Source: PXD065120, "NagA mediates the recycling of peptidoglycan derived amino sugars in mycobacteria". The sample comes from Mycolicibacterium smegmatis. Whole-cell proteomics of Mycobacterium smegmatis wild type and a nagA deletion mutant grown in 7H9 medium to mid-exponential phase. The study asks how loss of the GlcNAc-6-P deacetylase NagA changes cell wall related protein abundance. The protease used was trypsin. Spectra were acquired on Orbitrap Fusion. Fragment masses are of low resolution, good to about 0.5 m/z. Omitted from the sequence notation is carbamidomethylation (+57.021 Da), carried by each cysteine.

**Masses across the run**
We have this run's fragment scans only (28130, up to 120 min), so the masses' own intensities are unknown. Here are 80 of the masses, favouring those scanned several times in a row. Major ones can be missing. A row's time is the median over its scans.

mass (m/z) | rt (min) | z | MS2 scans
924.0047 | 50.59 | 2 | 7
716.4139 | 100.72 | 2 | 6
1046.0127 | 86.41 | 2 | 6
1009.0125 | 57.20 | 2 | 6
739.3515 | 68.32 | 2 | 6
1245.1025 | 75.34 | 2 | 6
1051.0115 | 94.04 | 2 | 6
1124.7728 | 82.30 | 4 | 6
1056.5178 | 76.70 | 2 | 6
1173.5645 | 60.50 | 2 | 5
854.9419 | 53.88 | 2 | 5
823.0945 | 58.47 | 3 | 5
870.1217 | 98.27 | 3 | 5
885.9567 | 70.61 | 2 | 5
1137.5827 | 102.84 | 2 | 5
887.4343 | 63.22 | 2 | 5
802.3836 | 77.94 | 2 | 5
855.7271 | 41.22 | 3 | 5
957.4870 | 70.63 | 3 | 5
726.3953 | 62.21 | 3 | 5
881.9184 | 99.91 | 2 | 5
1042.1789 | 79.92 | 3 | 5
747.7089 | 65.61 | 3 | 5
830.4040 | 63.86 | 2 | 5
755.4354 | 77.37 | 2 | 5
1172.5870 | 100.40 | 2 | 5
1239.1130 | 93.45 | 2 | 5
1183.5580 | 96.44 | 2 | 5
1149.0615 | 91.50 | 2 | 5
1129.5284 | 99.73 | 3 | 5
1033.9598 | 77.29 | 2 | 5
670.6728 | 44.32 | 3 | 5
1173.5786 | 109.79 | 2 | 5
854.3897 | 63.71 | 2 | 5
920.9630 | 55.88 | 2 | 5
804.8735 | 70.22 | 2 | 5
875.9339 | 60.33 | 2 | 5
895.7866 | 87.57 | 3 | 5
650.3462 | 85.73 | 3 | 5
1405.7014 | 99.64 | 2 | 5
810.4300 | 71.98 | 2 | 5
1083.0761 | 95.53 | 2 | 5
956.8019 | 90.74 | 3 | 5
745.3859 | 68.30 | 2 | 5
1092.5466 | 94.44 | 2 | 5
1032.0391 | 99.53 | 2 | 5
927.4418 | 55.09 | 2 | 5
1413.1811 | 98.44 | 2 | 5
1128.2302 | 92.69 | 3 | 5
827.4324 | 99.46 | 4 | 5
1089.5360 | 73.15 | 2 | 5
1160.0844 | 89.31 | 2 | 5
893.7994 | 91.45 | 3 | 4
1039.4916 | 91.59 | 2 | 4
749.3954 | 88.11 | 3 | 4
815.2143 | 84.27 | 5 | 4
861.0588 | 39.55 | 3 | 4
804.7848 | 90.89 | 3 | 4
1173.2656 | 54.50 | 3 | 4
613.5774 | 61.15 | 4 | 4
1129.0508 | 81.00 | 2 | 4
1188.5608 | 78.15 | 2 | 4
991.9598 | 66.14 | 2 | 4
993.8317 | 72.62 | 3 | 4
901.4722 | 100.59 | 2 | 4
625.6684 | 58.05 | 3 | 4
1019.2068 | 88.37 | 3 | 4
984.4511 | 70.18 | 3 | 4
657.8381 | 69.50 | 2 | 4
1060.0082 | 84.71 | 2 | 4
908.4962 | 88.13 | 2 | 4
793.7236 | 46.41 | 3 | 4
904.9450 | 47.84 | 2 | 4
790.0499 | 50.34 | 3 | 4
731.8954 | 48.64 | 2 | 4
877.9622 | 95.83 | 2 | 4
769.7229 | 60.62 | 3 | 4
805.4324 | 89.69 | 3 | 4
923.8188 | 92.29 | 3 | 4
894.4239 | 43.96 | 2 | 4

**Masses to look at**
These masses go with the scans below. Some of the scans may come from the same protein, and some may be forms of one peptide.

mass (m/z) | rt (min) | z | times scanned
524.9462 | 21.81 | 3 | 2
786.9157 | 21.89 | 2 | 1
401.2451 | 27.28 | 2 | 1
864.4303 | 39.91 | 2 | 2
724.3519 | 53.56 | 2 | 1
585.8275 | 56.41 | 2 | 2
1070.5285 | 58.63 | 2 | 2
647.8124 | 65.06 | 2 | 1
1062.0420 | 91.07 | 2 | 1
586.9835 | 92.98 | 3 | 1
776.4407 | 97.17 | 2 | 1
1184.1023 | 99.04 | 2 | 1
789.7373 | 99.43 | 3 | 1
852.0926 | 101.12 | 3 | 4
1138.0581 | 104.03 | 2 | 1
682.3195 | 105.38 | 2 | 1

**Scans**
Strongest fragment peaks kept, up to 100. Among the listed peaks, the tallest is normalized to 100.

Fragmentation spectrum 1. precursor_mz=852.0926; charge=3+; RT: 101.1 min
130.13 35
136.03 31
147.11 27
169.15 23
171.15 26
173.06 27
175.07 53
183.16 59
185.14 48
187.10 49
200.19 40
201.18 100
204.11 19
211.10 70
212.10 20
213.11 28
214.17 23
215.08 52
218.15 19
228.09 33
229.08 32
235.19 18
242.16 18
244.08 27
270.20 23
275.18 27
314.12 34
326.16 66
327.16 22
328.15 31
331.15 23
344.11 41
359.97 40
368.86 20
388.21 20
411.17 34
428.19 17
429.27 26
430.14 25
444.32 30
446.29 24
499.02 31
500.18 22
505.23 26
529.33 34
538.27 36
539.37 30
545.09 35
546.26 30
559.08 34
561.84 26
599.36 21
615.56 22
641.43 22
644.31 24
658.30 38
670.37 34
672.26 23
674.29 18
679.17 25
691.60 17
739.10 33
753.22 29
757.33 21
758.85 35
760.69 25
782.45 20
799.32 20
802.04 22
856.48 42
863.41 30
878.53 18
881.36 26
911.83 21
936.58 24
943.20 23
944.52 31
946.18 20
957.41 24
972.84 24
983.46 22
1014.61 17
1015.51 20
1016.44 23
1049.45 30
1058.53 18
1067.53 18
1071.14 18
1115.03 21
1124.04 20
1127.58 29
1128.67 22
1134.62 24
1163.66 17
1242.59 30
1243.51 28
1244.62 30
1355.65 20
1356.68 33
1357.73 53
Leading candidate: EVDLSGADVDVVIDLASGEHSATVR
Match probability: 99%
Source protein: Arginine biosynthesis bifunctional protein ArgJ (argJ, A0QYT1)
Matched peaks: y1 175.07 | a2 201.18 | b2-H2O 211.10 | b3-H2O 326.16 | b3 344.11 | y4 446.29 | a7 644.31 | y6 670.37 | b7 672.26 | y7-NH3 782.45 | y7 799.32 | y8 856.48 | b18++ 878.53 | b19++ or y9 943.20 | b10-H2O 983.46 | y10 1014.61 | y21++ 1049.45 | y11 1127.58 | y11 iso1 1128.67 | y23++ 1163.66 | y12 1242.59 | y12 iso1 1243.51 | y13 1355.65

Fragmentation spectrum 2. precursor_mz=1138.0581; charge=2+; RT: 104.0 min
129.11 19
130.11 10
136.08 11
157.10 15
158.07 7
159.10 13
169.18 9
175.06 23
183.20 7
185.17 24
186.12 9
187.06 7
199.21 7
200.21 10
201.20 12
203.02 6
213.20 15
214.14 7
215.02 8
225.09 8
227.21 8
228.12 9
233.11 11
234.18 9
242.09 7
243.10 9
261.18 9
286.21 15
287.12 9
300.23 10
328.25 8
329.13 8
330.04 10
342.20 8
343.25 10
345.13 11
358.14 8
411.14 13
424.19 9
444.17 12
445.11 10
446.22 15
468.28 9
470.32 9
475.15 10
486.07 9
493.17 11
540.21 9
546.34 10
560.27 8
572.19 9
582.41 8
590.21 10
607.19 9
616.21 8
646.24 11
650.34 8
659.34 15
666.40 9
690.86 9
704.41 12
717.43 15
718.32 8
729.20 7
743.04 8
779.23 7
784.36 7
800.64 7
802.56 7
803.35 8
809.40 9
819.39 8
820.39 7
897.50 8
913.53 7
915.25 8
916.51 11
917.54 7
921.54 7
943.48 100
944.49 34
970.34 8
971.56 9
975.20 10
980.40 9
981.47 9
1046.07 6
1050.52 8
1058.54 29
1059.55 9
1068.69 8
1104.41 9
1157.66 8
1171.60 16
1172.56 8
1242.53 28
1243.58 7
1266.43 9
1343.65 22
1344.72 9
Leading candidate: LVDDNFDLTALDPEAAEGLTR
Match probability: 99%
Source protein: Putative S-adenosyl-L-methionine-dependent methyltransferase MSMEG_1482/MSMEI_1446 (MSMEG_1482, A0QSH6)
Matched peaks: y1-H2O 157.10 | y1 175.06 | a2 185.17 | b2 213.20 | a3 300.23 | b3 328.25 | y4 446.22 | b5-NH3 540.21 | y6 646.24 | b6 704.41 | y7 717.43 | y7 iso1 718.32 | b7 819.39 | y9 943.48 | y9 iso1 944.49 | y10 1058.54 | y10 iso1 1059.55 | y11 1171.60 | y11 iso1 1172.56 | y12 1242.53 | y12 iso1 1243.58 | y13 1343.65 | y13 iso1 1344.72

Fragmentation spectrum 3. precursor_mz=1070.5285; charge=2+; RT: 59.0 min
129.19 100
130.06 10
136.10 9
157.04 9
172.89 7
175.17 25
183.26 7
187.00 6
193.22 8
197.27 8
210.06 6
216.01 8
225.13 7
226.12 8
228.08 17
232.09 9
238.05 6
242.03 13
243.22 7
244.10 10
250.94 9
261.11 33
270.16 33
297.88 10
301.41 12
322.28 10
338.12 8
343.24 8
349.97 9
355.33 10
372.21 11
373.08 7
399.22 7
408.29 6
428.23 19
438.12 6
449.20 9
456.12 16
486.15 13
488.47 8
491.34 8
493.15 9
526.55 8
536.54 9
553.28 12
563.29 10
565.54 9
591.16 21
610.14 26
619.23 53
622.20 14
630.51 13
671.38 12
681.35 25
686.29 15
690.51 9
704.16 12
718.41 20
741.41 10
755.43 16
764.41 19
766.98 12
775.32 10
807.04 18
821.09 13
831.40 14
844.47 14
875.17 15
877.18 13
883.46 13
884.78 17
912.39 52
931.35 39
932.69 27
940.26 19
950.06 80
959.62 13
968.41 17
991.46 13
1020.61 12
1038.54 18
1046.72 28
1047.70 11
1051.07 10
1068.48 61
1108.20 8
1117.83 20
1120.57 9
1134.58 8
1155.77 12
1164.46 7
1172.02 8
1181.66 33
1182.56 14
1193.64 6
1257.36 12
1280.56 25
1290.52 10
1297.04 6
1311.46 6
Leading candidate: LKPGDWYVIHSYAGYENK
Match probability: 99%
Source protein: Transcription termination/antitermination protein NusG (nusG, A0QS44)
Matched peaks: y1-H2O 129.19 | imm. Y 136.10 | b2-NH3 225.13 | b2 242.03 | y2-NH3 244.10 | y2 261.11 | b5-H2O 493.15 | y4 553.28 | y5 610.14 | y6 681.35 | y7 844.47 | y8 931.35 | y16++ 950.06 | y9 1068.48 | y10-NH3 1164.46 | y10 1181.66 | y10 iso1 1182.56 | y11 1280.56

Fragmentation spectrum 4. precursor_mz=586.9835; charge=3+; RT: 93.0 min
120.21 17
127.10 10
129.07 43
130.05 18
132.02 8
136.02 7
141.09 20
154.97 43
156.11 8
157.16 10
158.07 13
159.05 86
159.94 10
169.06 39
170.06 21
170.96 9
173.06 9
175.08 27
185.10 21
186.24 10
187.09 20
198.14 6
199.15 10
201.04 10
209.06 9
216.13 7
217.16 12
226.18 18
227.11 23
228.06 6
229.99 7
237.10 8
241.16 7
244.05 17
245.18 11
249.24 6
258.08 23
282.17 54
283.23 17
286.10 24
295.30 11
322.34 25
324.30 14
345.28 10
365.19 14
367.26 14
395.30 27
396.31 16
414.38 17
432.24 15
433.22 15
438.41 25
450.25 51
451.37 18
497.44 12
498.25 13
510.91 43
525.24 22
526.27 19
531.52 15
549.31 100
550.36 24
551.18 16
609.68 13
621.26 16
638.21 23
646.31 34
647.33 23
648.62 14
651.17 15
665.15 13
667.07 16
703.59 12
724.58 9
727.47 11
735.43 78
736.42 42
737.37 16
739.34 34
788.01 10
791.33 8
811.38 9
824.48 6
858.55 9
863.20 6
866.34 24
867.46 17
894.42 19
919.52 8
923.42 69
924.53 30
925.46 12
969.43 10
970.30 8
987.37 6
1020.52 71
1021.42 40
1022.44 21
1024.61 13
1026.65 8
Leading candidate: DKPALLTPGMWVQFR
Match probability: 99%
Source protein: Allophanate hydrolase subunit 1 (MSMEI_0425, I7G1U4)
Matched peaks: imm. F 120.21 | y1-NH3 158.07 | imm. W 159.05 | y1 175.08 | a2 216.13 | b2-NH3 227.11 | b2 244.05 | y3-H2O 432.24 | y3-NH3 433.22 | y3 450.25 | y3 iso1 451.37 | y8++ 510.91 | b5 525.24 | y4 549.31 | y4 iso1 550.36 | b12-H2O++ 646.31 | y5 735.43 | y5 iso1 736.42 | b7 739.34 | y6 866.34 | y7 923.42 | y7 iso1 924.53 | y8 1020.52 | y8 iso1 1021.42 | b10 1024.61

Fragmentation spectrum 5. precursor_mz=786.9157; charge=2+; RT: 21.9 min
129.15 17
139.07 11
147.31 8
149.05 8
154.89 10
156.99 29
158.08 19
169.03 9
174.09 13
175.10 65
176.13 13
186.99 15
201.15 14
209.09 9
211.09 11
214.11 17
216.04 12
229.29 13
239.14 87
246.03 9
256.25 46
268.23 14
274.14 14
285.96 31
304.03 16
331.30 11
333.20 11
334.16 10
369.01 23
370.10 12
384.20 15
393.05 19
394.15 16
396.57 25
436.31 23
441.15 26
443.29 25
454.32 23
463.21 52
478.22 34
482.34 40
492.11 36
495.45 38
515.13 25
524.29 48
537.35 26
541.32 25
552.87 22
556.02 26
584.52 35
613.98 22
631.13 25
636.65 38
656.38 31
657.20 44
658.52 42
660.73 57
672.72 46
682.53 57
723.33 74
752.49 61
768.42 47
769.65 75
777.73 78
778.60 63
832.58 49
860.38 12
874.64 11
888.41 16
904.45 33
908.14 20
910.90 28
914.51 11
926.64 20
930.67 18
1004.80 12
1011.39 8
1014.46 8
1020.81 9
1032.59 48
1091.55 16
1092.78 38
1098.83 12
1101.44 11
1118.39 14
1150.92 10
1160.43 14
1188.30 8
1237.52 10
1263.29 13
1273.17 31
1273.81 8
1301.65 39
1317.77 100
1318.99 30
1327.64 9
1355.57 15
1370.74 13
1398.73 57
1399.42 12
Leading candidate: VRPEAITHQPPGDR
Match probability: 99%
Source protein: Allophanate hydrolase subunit 1 (MSMEI_0425, I7G1U4)
Matched peaks: y1 175.10 | b2-NH3 239.14 | b2 256.25 | a4 or y8++ 454.32 | b4 482.34 | y5 541.32 | precursor-H2O++ 777.73 | b8 904.45 | b9 1032.59 | y10 1091.55 | y12 1317.77 | a13 1370.74 | b13 1398.73

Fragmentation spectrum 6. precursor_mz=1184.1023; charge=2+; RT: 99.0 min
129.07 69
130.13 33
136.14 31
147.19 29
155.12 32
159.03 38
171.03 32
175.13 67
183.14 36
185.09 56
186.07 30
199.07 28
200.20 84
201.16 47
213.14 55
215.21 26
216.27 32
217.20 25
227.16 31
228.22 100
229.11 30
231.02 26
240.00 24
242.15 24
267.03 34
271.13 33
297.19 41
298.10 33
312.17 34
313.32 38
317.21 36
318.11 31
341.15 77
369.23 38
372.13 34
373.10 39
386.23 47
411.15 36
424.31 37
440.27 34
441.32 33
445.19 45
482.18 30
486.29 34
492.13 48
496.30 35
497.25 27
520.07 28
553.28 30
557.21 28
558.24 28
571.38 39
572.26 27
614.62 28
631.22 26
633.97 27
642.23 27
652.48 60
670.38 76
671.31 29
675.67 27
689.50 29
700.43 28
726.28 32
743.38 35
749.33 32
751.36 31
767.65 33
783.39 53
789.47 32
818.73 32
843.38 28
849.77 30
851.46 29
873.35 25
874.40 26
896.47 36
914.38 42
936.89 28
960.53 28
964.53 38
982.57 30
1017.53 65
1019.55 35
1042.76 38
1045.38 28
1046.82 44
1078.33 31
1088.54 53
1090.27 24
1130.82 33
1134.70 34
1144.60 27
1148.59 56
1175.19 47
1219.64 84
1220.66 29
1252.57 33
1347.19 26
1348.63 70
Leading candidate: VLAGVTEIVHEMAGGLTGGEEAAR
Match probability: 99%
Source protein: Arginine biosynthesis bifunctional protein ArgJ (argJ, A0QYT1)
Matched peaks: y1 175.13 | a2 185.09 | b2 213.14 | y3 317.21 | b4 341.15 | b5 440.27 | y5-H2O 557.21 | y5-NH3 558.24 | b7 670.38 | y7 689.50 | y15++ 743.38 | b8 783.39 | y10 960.53 | y19++ 964.53 | y11 1017.53 | b10 1019.55 | y12 1088.54 | y23++ 1134.70 | b11 1148.59 | precursor-H2O++ 1175.19 | y13 1219.64 | y13 iso1 1220.66 | y14 1348.63

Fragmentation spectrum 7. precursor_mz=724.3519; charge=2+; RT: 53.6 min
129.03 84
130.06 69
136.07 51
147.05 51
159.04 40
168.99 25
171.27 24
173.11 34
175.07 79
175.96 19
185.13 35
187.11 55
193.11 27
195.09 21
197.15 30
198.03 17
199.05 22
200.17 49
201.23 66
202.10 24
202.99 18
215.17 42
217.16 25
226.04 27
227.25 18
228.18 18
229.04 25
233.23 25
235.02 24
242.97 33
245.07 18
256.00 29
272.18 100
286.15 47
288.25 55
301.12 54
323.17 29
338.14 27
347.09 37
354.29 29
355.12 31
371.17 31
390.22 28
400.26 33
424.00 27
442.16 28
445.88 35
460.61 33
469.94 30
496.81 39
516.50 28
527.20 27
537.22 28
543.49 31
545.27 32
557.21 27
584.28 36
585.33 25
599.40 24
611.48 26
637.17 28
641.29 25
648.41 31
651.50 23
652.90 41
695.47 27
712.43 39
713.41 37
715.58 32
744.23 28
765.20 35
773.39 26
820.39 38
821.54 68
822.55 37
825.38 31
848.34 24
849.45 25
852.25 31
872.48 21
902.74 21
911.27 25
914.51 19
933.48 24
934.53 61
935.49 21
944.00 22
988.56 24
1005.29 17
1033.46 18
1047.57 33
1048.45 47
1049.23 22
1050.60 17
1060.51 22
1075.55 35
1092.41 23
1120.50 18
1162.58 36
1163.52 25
Leading candidate: ADVSSYLQGHGWK
Match probability: 99%
Source protein: Putative S-adenosyl-L-methionine-dependent methyltransferase MSMEG_1482/MSMEI_1446 (MSMEG_1482, A0QSH6)
Matched peaks: imm. Y 136.07 | y1 147.05 | b2-H2O 168.99 | b2 187.11 | b3 286.15 | y3 390.22 | b5-H2O 442.16 | y4 527.20 | y5 584.28 | y6 712.43 | precursor-H2O++ 715.58 | y7 825.38 | y8 988.56 | y9 1075.55 | y10 1162.58 | y10 iso1 1163.52

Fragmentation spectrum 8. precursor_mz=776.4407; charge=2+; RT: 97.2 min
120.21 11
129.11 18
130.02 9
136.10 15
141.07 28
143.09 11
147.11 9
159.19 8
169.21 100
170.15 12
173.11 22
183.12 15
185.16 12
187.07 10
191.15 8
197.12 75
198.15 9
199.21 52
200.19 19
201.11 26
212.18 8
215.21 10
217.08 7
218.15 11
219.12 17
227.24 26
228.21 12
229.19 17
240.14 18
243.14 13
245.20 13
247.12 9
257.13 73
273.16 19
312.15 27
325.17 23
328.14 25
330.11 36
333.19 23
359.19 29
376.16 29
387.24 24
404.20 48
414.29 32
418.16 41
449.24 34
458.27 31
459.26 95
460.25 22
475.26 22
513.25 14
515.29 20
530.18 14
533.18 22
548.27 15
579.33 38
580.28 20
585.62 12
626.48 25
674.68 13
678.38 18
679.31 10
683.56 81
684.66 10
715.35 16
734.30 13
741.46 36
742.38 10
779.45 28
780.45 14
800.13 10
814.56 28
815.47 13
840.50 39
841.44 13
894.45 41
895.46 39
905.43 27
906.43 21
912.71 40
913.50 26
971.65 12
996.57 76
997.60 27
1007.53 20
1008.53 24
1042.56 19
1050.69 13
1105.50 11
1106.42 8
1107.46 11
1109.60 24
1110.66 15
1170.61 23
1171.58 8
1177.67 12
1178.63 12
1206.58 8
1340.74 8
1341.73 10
Leading candidate: EAELLGVVDIVPAAR
Match probability: 90%
Source protein: Allophanate hydrolase subunit 1 (MSMEI_0425, I7G1U4)
Matched peaks: a2 173.11 | b2-H2O 183.12 | b2 201.11 | b3-H2O 312.15 | b3 330.11 | y4 414.29 | y5 513.25 | y6 626.48 | y7 741.46 | y7 iso1 742.38 | y8 840.50 | y8 iso1 841.44 | y10 996.57 | y10 iso1 997.60 | y11 1109.60 | y11 iso1 1110.66

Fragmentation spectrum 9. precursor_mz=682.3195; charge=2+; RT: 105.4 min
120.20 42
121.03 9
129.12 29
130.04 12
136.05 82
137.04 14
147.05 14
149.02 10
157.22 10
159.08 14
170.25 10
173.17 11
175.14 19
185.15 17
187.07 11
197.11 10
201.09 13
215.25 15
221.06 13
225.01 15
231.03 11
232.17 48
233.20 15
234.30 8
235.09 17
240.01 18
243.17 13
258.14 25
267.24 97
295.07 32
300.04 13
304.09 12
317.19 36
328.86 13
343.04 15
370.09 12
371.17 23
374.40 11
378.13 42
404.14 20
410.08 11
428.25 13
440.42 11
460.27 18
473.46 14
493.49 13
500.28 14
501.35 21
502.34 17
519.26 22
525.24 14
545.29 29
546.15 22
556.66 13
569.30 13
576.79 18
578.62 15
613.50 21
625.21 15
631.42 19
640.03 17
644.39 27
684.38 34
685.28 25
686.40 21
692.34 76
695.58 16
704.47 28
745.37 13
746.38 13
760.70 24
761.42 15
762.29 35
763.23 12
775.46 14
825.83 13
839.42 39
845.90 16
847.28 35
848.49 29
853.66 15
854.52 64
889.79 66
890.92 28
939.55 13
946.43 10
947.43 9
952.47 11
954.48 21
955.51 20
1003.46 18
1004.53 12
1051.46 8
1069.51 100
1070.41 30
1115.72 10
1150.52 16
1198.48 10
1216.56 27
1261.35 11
Leading candidate: FFDDFFLDAAR
Match probability: 99%
Source protein: Putative S-adenosyl-L-methionine-dependent methyltransferase MSMEG_1482/MSMEI_1446 (MSMEG_1482, A0QSH6)
Matched peaks: y1 175.14 | a2 267.24 | b2 295.07 | y3 317.19 | b3 410.08 | b4 525.24 | y5 545.29 | y6 692.34 | y7 839.42 | y8 954.48 | y9-H2O 1051.46 | y9 1069.51 | y9 iso1 1070.41 | y10 1216.56

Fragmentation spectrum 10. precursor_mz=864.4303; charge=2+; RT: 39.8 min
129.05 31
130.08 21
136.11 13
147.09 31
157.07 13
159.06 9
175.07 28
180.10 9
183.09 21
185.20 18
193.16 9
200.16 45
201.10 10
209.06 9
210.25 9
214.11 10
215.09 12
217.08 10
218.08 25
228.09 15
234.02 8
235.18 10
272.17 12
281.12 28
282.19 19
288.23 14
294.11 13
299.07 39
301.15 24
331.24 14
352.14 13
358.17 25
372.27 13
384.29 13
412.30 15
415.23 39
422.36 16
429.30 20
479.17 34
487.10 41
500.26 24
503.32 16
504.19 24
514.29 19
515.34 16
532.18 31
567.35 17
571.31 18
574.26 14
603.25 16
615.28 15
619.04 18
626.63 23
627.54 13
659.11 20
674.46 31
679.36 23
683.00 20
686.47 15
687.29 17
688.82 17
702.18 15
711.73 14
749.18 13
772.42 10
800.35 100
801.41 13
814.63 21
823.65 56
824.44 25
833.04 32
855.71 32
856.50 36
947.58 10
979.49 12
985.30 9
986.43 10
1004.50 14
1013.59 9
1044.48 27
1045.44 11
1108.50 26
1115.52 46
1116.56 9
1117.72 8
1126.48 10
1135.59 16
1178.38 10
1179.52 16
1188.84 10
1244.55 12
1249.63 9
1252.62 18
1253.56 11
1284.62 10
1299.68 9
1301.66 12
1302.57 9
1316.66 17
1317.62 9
Leading candidate: QVALHAENWTVGGM[+15.9949]AK
Match probability: 99%
Source protein: Arginine biosynthesis bifunctional protein ArgJ (argJ, A0QYT1)
Matched peaks: y1-H2O 129.05 | y1 147.09 | imm. W 159.06 | a2 200.16 | y2 218.08 | b2 228.09 | b3-H2O 281.12 | b3 299.07 | a4 384.29 | b4 412.30 | y5 479.17 | b5-NH3 532.18 | b6-NH3 603.25 | y7 679.36 | y15++ 800.35 | precursor-H2O++ 855.71 | y9 979.49 | y10 1108.50 | y11 1179.52 | b11 1249.63 | y12 1316.66 | y12 iso1 1317.62

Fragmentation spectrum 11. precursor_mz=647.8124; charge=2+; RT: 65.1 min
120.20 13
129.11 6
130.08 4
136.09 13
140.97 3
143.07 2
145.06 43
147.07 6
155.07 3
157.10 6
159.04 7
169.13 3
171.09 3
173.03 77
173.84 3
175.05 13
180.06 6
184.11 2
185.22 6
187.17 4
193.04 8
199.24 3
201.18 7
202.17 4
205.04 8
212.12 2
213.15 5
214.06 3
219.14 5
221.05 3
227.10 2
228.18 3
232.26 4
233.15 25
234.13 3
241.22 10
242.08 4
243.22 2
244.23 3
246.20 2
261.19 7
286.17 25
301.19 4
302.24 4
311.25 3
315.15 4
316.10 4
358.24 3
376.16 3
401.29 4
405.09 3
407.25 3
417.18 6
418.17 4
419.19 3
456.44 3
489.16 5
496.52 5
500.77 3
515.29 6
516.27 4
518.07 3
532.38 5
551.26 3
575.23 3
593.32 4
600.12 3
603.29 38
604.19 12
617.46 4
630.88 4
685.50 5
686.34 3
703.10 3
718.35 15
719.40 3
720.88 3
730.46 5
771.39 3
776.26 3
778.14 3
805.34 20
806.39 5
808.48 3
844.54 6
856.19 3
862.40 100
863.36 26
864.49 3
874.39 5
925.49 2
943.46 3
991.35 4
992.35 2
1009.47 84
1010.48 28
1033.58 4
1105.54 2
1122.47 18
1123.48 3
Leading candidate: TALFGSDANWGR
Match probability: 99%
Source protein: Arginine biosynthesis bifunctional protein ArgJ (argJ, A0QYT1)
Matched peaks: imm. F 120.20 | a2 145.06 | b2-H2O 155.07 | y1-H2O 157.10 | imm. W 159.04 | b2 173.03 | y1 175.05 | y2 232.26 | b3 286.17 | y3 418.17 | y5 603.29 | y5 iso1 604.19 | y6 718.35 | y6 iso1 719.40 | y7 805.34 | y7 iso1 806.39 | y8 862.40 | y8 iso1 863.36 | y9 1009.47 | y9 iso1 1010.48 | y10-NH3 1105.54 | y10 1122.47 | y10 iso1 1123.48

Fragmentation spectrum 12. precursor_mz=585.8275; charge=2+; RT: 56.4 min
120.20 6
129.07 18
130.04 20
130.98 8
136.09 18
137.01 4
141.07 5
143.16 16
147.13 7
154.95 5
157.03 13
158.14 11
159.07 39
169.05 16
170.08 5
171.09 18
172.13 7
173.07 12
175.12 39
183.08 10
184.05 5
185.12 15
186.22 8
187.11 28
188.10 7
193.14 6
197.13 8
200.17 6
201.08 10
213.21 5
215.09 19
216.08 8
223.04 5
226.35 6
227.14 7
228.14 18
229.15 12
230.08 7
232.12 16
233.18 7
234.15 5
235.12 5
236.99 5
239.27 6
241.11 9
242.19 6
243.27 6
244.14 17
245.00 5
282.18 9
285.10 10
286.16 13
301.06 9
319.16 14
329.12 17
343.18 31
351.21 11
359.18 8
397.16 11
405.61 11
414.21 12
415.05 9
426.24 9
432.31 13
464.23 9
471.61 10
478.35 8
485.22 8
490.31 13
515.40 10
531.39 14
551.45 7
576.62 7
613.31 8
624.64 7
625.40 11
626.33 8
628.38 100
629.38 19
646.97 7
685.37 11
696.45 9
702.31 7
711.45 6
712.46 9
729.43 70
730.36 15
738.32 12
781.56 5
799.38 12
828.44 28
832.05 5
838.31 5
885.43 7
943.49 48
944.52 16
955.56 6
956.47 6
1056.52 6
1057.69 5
Leading candidate: GGIDVTPVLGSR
Match probability: 99%
Source protein: Urea amidolyase related protein (MSMEI_0424, I7F5N2)
Matched peaks: y1-H2O 157.03 | y1 175.12 | a3 200.17 | b3 228.14 | y2-H2O 244.14 | y3 319.16 | b4 343.18 | a5 or y4-H2O 414.21 | y4 432.31 | y5 531.39 | y6 628.38 | y6 iso1 629.38 | y7 729.43 | y7 iso1 730.36 | y8 828.44 | y9 943.49 | y9 iso1 944.52 | y10 1056.52

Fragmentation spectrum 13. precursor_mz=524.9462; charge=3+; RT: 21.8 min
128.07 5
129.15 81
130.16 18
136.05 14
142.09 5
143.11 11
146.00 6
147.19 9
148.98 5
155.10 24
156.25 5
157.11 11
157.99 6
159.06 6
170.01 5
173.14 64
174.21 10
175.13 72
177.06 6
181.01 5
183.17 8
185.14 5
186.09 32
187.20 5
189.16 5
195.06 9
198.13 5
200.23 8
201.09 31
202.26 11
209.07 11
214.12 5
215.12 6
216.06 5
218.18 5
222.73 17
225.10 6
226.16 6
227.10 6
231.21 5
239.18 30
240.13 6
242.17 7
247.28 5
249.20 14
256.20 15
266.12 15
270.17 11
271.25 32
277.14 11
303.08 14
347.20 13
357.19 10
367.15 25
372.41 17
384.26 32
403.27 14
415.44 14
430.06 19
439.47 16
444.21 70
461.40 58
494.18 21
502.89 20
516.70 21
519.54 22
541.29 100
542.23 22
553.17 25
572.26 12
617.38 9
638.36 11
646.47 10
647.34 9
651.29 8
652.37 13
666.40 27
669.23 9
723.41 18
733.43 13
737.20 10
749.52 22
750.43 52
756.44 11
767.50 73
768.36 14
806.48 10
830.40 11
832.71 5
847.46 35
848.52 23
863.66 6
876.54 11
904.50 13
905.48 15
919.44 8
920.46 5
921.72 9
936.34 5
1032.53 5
Same neutral mass as scan 5, at another charge and at about the same time. The peaks in common include that scan's b2, b8, b9, y1 and y5.
Leading candidate: VRPEAITHQPPGDR
Match probability: 99%
Source protein: Allophanate hydrolase subunit 1 (MSMEI_0425, I7G1U4)
Matched peaks: y1-H2O 157.11 | y1 175.13 | y4++ 222.73 | b2-NH3 239.18 | b2 256.20 | y5++ 271.25 | b5++ 277.14 | y3 347.20 | b7++ 384.26 | y4 444.21 | b9++ 516.70 | y5 541.29 | y5 iso1 542.23 | y6-H2O 651.29 | b6 666.40 | y6 669.23 | b7 767.50 | b7 iso1 768.36 | y7 806.48 | b8 904.50 | b9 1032.53

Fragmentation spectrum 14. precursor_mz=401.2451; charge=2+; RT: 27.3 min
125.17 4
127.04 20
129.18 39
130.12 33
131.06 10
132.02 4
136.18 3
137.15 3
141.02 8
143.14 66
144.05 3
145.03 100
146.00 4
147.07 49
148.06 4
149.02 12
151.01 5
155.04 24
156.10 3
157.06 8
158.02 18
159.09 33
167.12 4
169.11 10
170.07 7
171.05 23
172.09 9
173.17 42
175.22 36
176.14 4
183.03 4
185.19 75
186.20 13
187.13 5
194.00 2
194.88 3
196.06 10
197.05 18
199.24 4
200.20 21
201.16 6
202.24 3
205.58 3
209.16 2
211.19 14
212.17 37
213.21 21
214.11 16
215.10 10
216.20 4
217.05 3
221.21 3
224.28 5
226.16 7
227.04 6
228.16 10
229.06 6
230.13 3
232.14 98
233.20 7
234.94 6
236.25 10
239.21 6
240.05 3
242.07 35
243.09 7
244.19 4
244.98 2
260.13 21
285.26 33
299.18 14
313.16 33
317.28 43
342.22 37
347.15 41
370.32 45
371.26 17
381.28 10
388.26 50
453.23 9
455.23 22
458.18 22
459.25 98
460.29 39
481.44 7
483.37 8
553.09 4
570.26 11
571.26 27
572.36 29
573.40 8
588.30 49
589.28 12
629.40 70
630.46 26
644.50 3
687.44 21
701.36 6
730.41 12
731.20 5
Leading candidate: ATGIAAGIK
Match probability: 99%
Source protein: Arginine biosynthesis bifunctional protein ArgJ (argJ, A0QYT1)
Matched peaks: y1-H2O 129.18 | a2 145.03 | y1 147.07 | b2-H2O 155.04 | b2 173.17 | b3-H2O 212.17 | y2 260.13 | y3-H2O 299.18 | y3 317.28 | y4 388.26 | y5 459.25 | y5 iso1 460.29 | y6 572.36 | y6 iso1 573.40 | y7 629.40 | y7 iso1 630.46 | y8 730.41

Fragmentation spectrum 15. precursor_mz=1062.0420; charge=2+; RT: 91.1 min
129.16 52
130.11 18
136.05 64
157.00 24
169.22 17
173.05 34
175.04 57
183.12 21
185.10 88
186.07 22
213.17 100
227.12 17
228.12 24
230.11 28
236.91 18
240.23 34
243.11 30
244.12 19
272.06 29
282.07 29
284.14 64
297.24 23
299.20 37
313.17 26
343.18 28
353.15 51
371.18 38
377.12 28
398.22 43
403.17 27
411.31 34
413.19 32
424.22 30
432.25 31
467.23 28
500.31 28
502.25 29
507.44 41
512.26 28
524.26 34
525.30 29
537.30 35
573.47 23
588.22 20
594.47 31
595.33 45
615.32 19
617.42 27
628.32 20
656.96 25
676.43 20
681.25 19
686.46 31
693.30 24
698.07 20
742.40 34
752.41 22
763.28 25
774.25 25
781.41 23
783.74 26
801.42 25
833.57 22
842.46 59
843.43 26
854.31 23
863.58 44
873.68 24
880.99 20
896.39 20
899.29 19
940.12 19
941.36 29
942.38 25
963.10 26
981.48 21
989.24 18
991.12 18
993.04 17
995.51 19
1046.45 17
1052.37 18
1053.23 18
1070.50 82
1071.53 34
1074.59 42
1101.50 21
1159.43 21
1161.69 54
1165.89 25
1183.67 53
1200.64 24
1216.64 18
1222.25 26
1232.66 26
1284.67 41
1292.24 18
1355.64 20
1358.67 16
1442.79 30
Leading candidate: LVANPGESATIEVTFGGFSAR
Match probability: 99%
Source protein: Urea amidolyase related protein (MSMEI_0424, I7F5N2)
Matched peaks: y1 175.04 | a2 185.10 | b2 213.17 | y2-H2O 228.12 | b3 284.14 | b4 398.22 | a5 467.23 | y5 537.30 | y6 594.47 | b7 681.25 | y8 842.46 | y8 iso1 843.43 | y17++ 863.58 | y9 941.36 | y10 1070.50 | y10 iso1 1071.53 | y11 1183.67 | y12 1284.67 | y13 1355.64 | y14 1442.79

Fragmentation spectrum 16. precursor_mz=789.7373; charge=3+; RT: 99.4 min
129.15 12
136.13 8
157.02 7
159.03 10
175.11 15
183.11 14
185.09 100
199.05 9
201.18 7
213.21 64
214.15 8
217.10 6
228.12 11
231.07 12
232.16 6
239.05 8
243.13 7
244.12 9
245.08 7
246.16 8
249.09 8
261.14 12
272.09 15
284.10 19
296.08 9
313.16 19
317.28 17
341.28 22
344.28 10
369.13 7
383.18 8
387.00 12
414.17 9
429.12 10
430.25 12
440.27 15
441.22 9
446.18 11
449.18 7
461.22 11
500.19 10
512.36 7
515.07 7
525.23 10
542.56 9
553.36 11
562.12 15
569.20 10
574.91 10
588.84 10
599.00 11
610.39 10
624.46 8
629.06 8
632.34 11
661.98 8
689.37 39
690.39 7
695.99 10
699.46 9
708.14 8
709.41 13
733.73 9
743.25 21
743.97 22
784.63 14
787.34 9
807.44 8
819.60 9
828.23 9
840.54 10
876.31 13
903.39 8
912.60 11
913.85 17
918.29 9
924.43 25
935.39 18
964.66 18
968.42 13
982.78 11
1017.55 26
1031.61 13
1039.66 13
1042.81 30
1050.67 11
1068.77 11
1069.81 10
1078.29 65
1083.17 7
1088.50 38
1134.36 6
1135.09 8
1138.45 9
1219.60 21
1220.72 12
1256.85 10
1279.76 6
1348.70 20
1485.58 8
The same neutral mass as scan 6, in a different charge state and at about the same time. The peaks in common include scan 6's y3, y7, y11, y12, y13, y14, y15++ and y19++.
Leading candidate: VLAGVTEIVHEMAGGLTGGEEAAR
Match probability: 99%
Source protein: Arginine biosynthesis bifunctional protein ArgJ (argJ, A0QYT1)
Matched peaks: y1 175.11 | a2 185.09 | b2 213.21 | y2 246.16 | y3 317.28 | b4 341.28 | b5 440.27 | y4 446.18 | b11++ 574.91 | y13++ 610.39 | y6 632.34 | y7 689.37 | y7 iso1 690.39 | y15++ 743.25 | y9 903.39 | y18++ 913.85 | y19++ 964.66 | y11 1017.55 | y21++ 1042.81 | y22++ 1078.29 | y12 1088.50 | y13 1219.60 | y13 iso1 1220.72 | b12 1279.76 | y14 1348.70 | y15 1485.58

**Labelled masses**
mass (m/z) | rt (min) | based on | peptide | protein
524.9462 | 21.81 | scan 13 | VRPEAITHQPPGDR | Allophanate hydrolase subunit 1 (I7G1U4)
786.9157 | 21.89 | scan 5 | VRPEAITHQPPGDR | Allophanate hydrolase subunit 1 (I7G1U4)
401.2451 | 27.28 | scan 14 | ATGIAAGIK | argJ
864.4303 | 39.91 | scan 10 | QVALHAENWTVGGM[+15.9949]AK | argJ
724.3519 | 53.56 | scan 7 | ADVSSYLQGHGWK | MSMEG_1482
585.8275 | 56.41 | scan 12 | GGIDVTPVLGSR | Urea amidolyase related protein (I7F5N2)
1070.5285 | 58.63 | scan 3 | LKPGDWYVIHSYAGYENK | nusG
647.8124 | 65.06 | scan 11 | TALFGSDANWGR | argJ
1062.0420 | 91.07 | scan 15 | LVANPGESATIEVTFGGFSAR | Urea amidolyase related protein (I7F5N2)
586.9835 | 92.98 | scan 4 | DKPALLTPGMWVQFR | Allophanate hydrolase subunit 1 (I7G1U4)
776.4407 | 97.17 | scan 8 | EAELLGVVDIVPAAR | Allophanate hydrolase subunit 1 (I7G1U4)
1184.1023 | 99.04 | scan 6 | VLAGVTEIVHEMAGGLTGGEEAAR | argJ
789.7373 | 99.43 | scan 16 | VLAGVTEIVHEMAGGLTGGEEAAR | argJ
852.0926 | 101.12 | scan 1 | EVDLSGADVDVVIDLASGEHSATVR | argJ
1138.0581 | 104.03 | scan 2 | LVDDNFDLTALDPEAAEGLTR | MSMEG_1482
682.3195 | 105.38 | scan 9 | FFDDFFLDAAR | MSMEG_1482

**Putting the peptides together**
- Scans 1, 6, 10, 11, 14 and 16: 5 peptides of Arginine biosynthesis bifunctional protein ArgJ (argJ, A0QYT1). These scans cover residues 19-27, 134-157, 168-183, 308-319 and 357-381 of its 398 residues.
- Scans 2, 7 and 9: 3 peptides of Putative S-adenosyl-L-methionine-dependent methyltransferase MSMEG_1482/MSMEI_1446 (MSMEG_1482, A0QSH6). These scans cover residues 57-77, 88-98 and 258-270 of its 304 residues.
- Scans 4, 5, 8 and 13: 3 peptides of Allophanate hydrolase subunit 1 (MSMEI_0425, I7G1U4). These scans cover residues 33-47, 71-84 and 193-207 of its 210 residues.
- Scans 12 and 15: 2 peptides of Urea amidolyase related protein (MSMEI_0424, I7F5N2). These scans cover residues 46-66 and 121-132 of its 294 residues.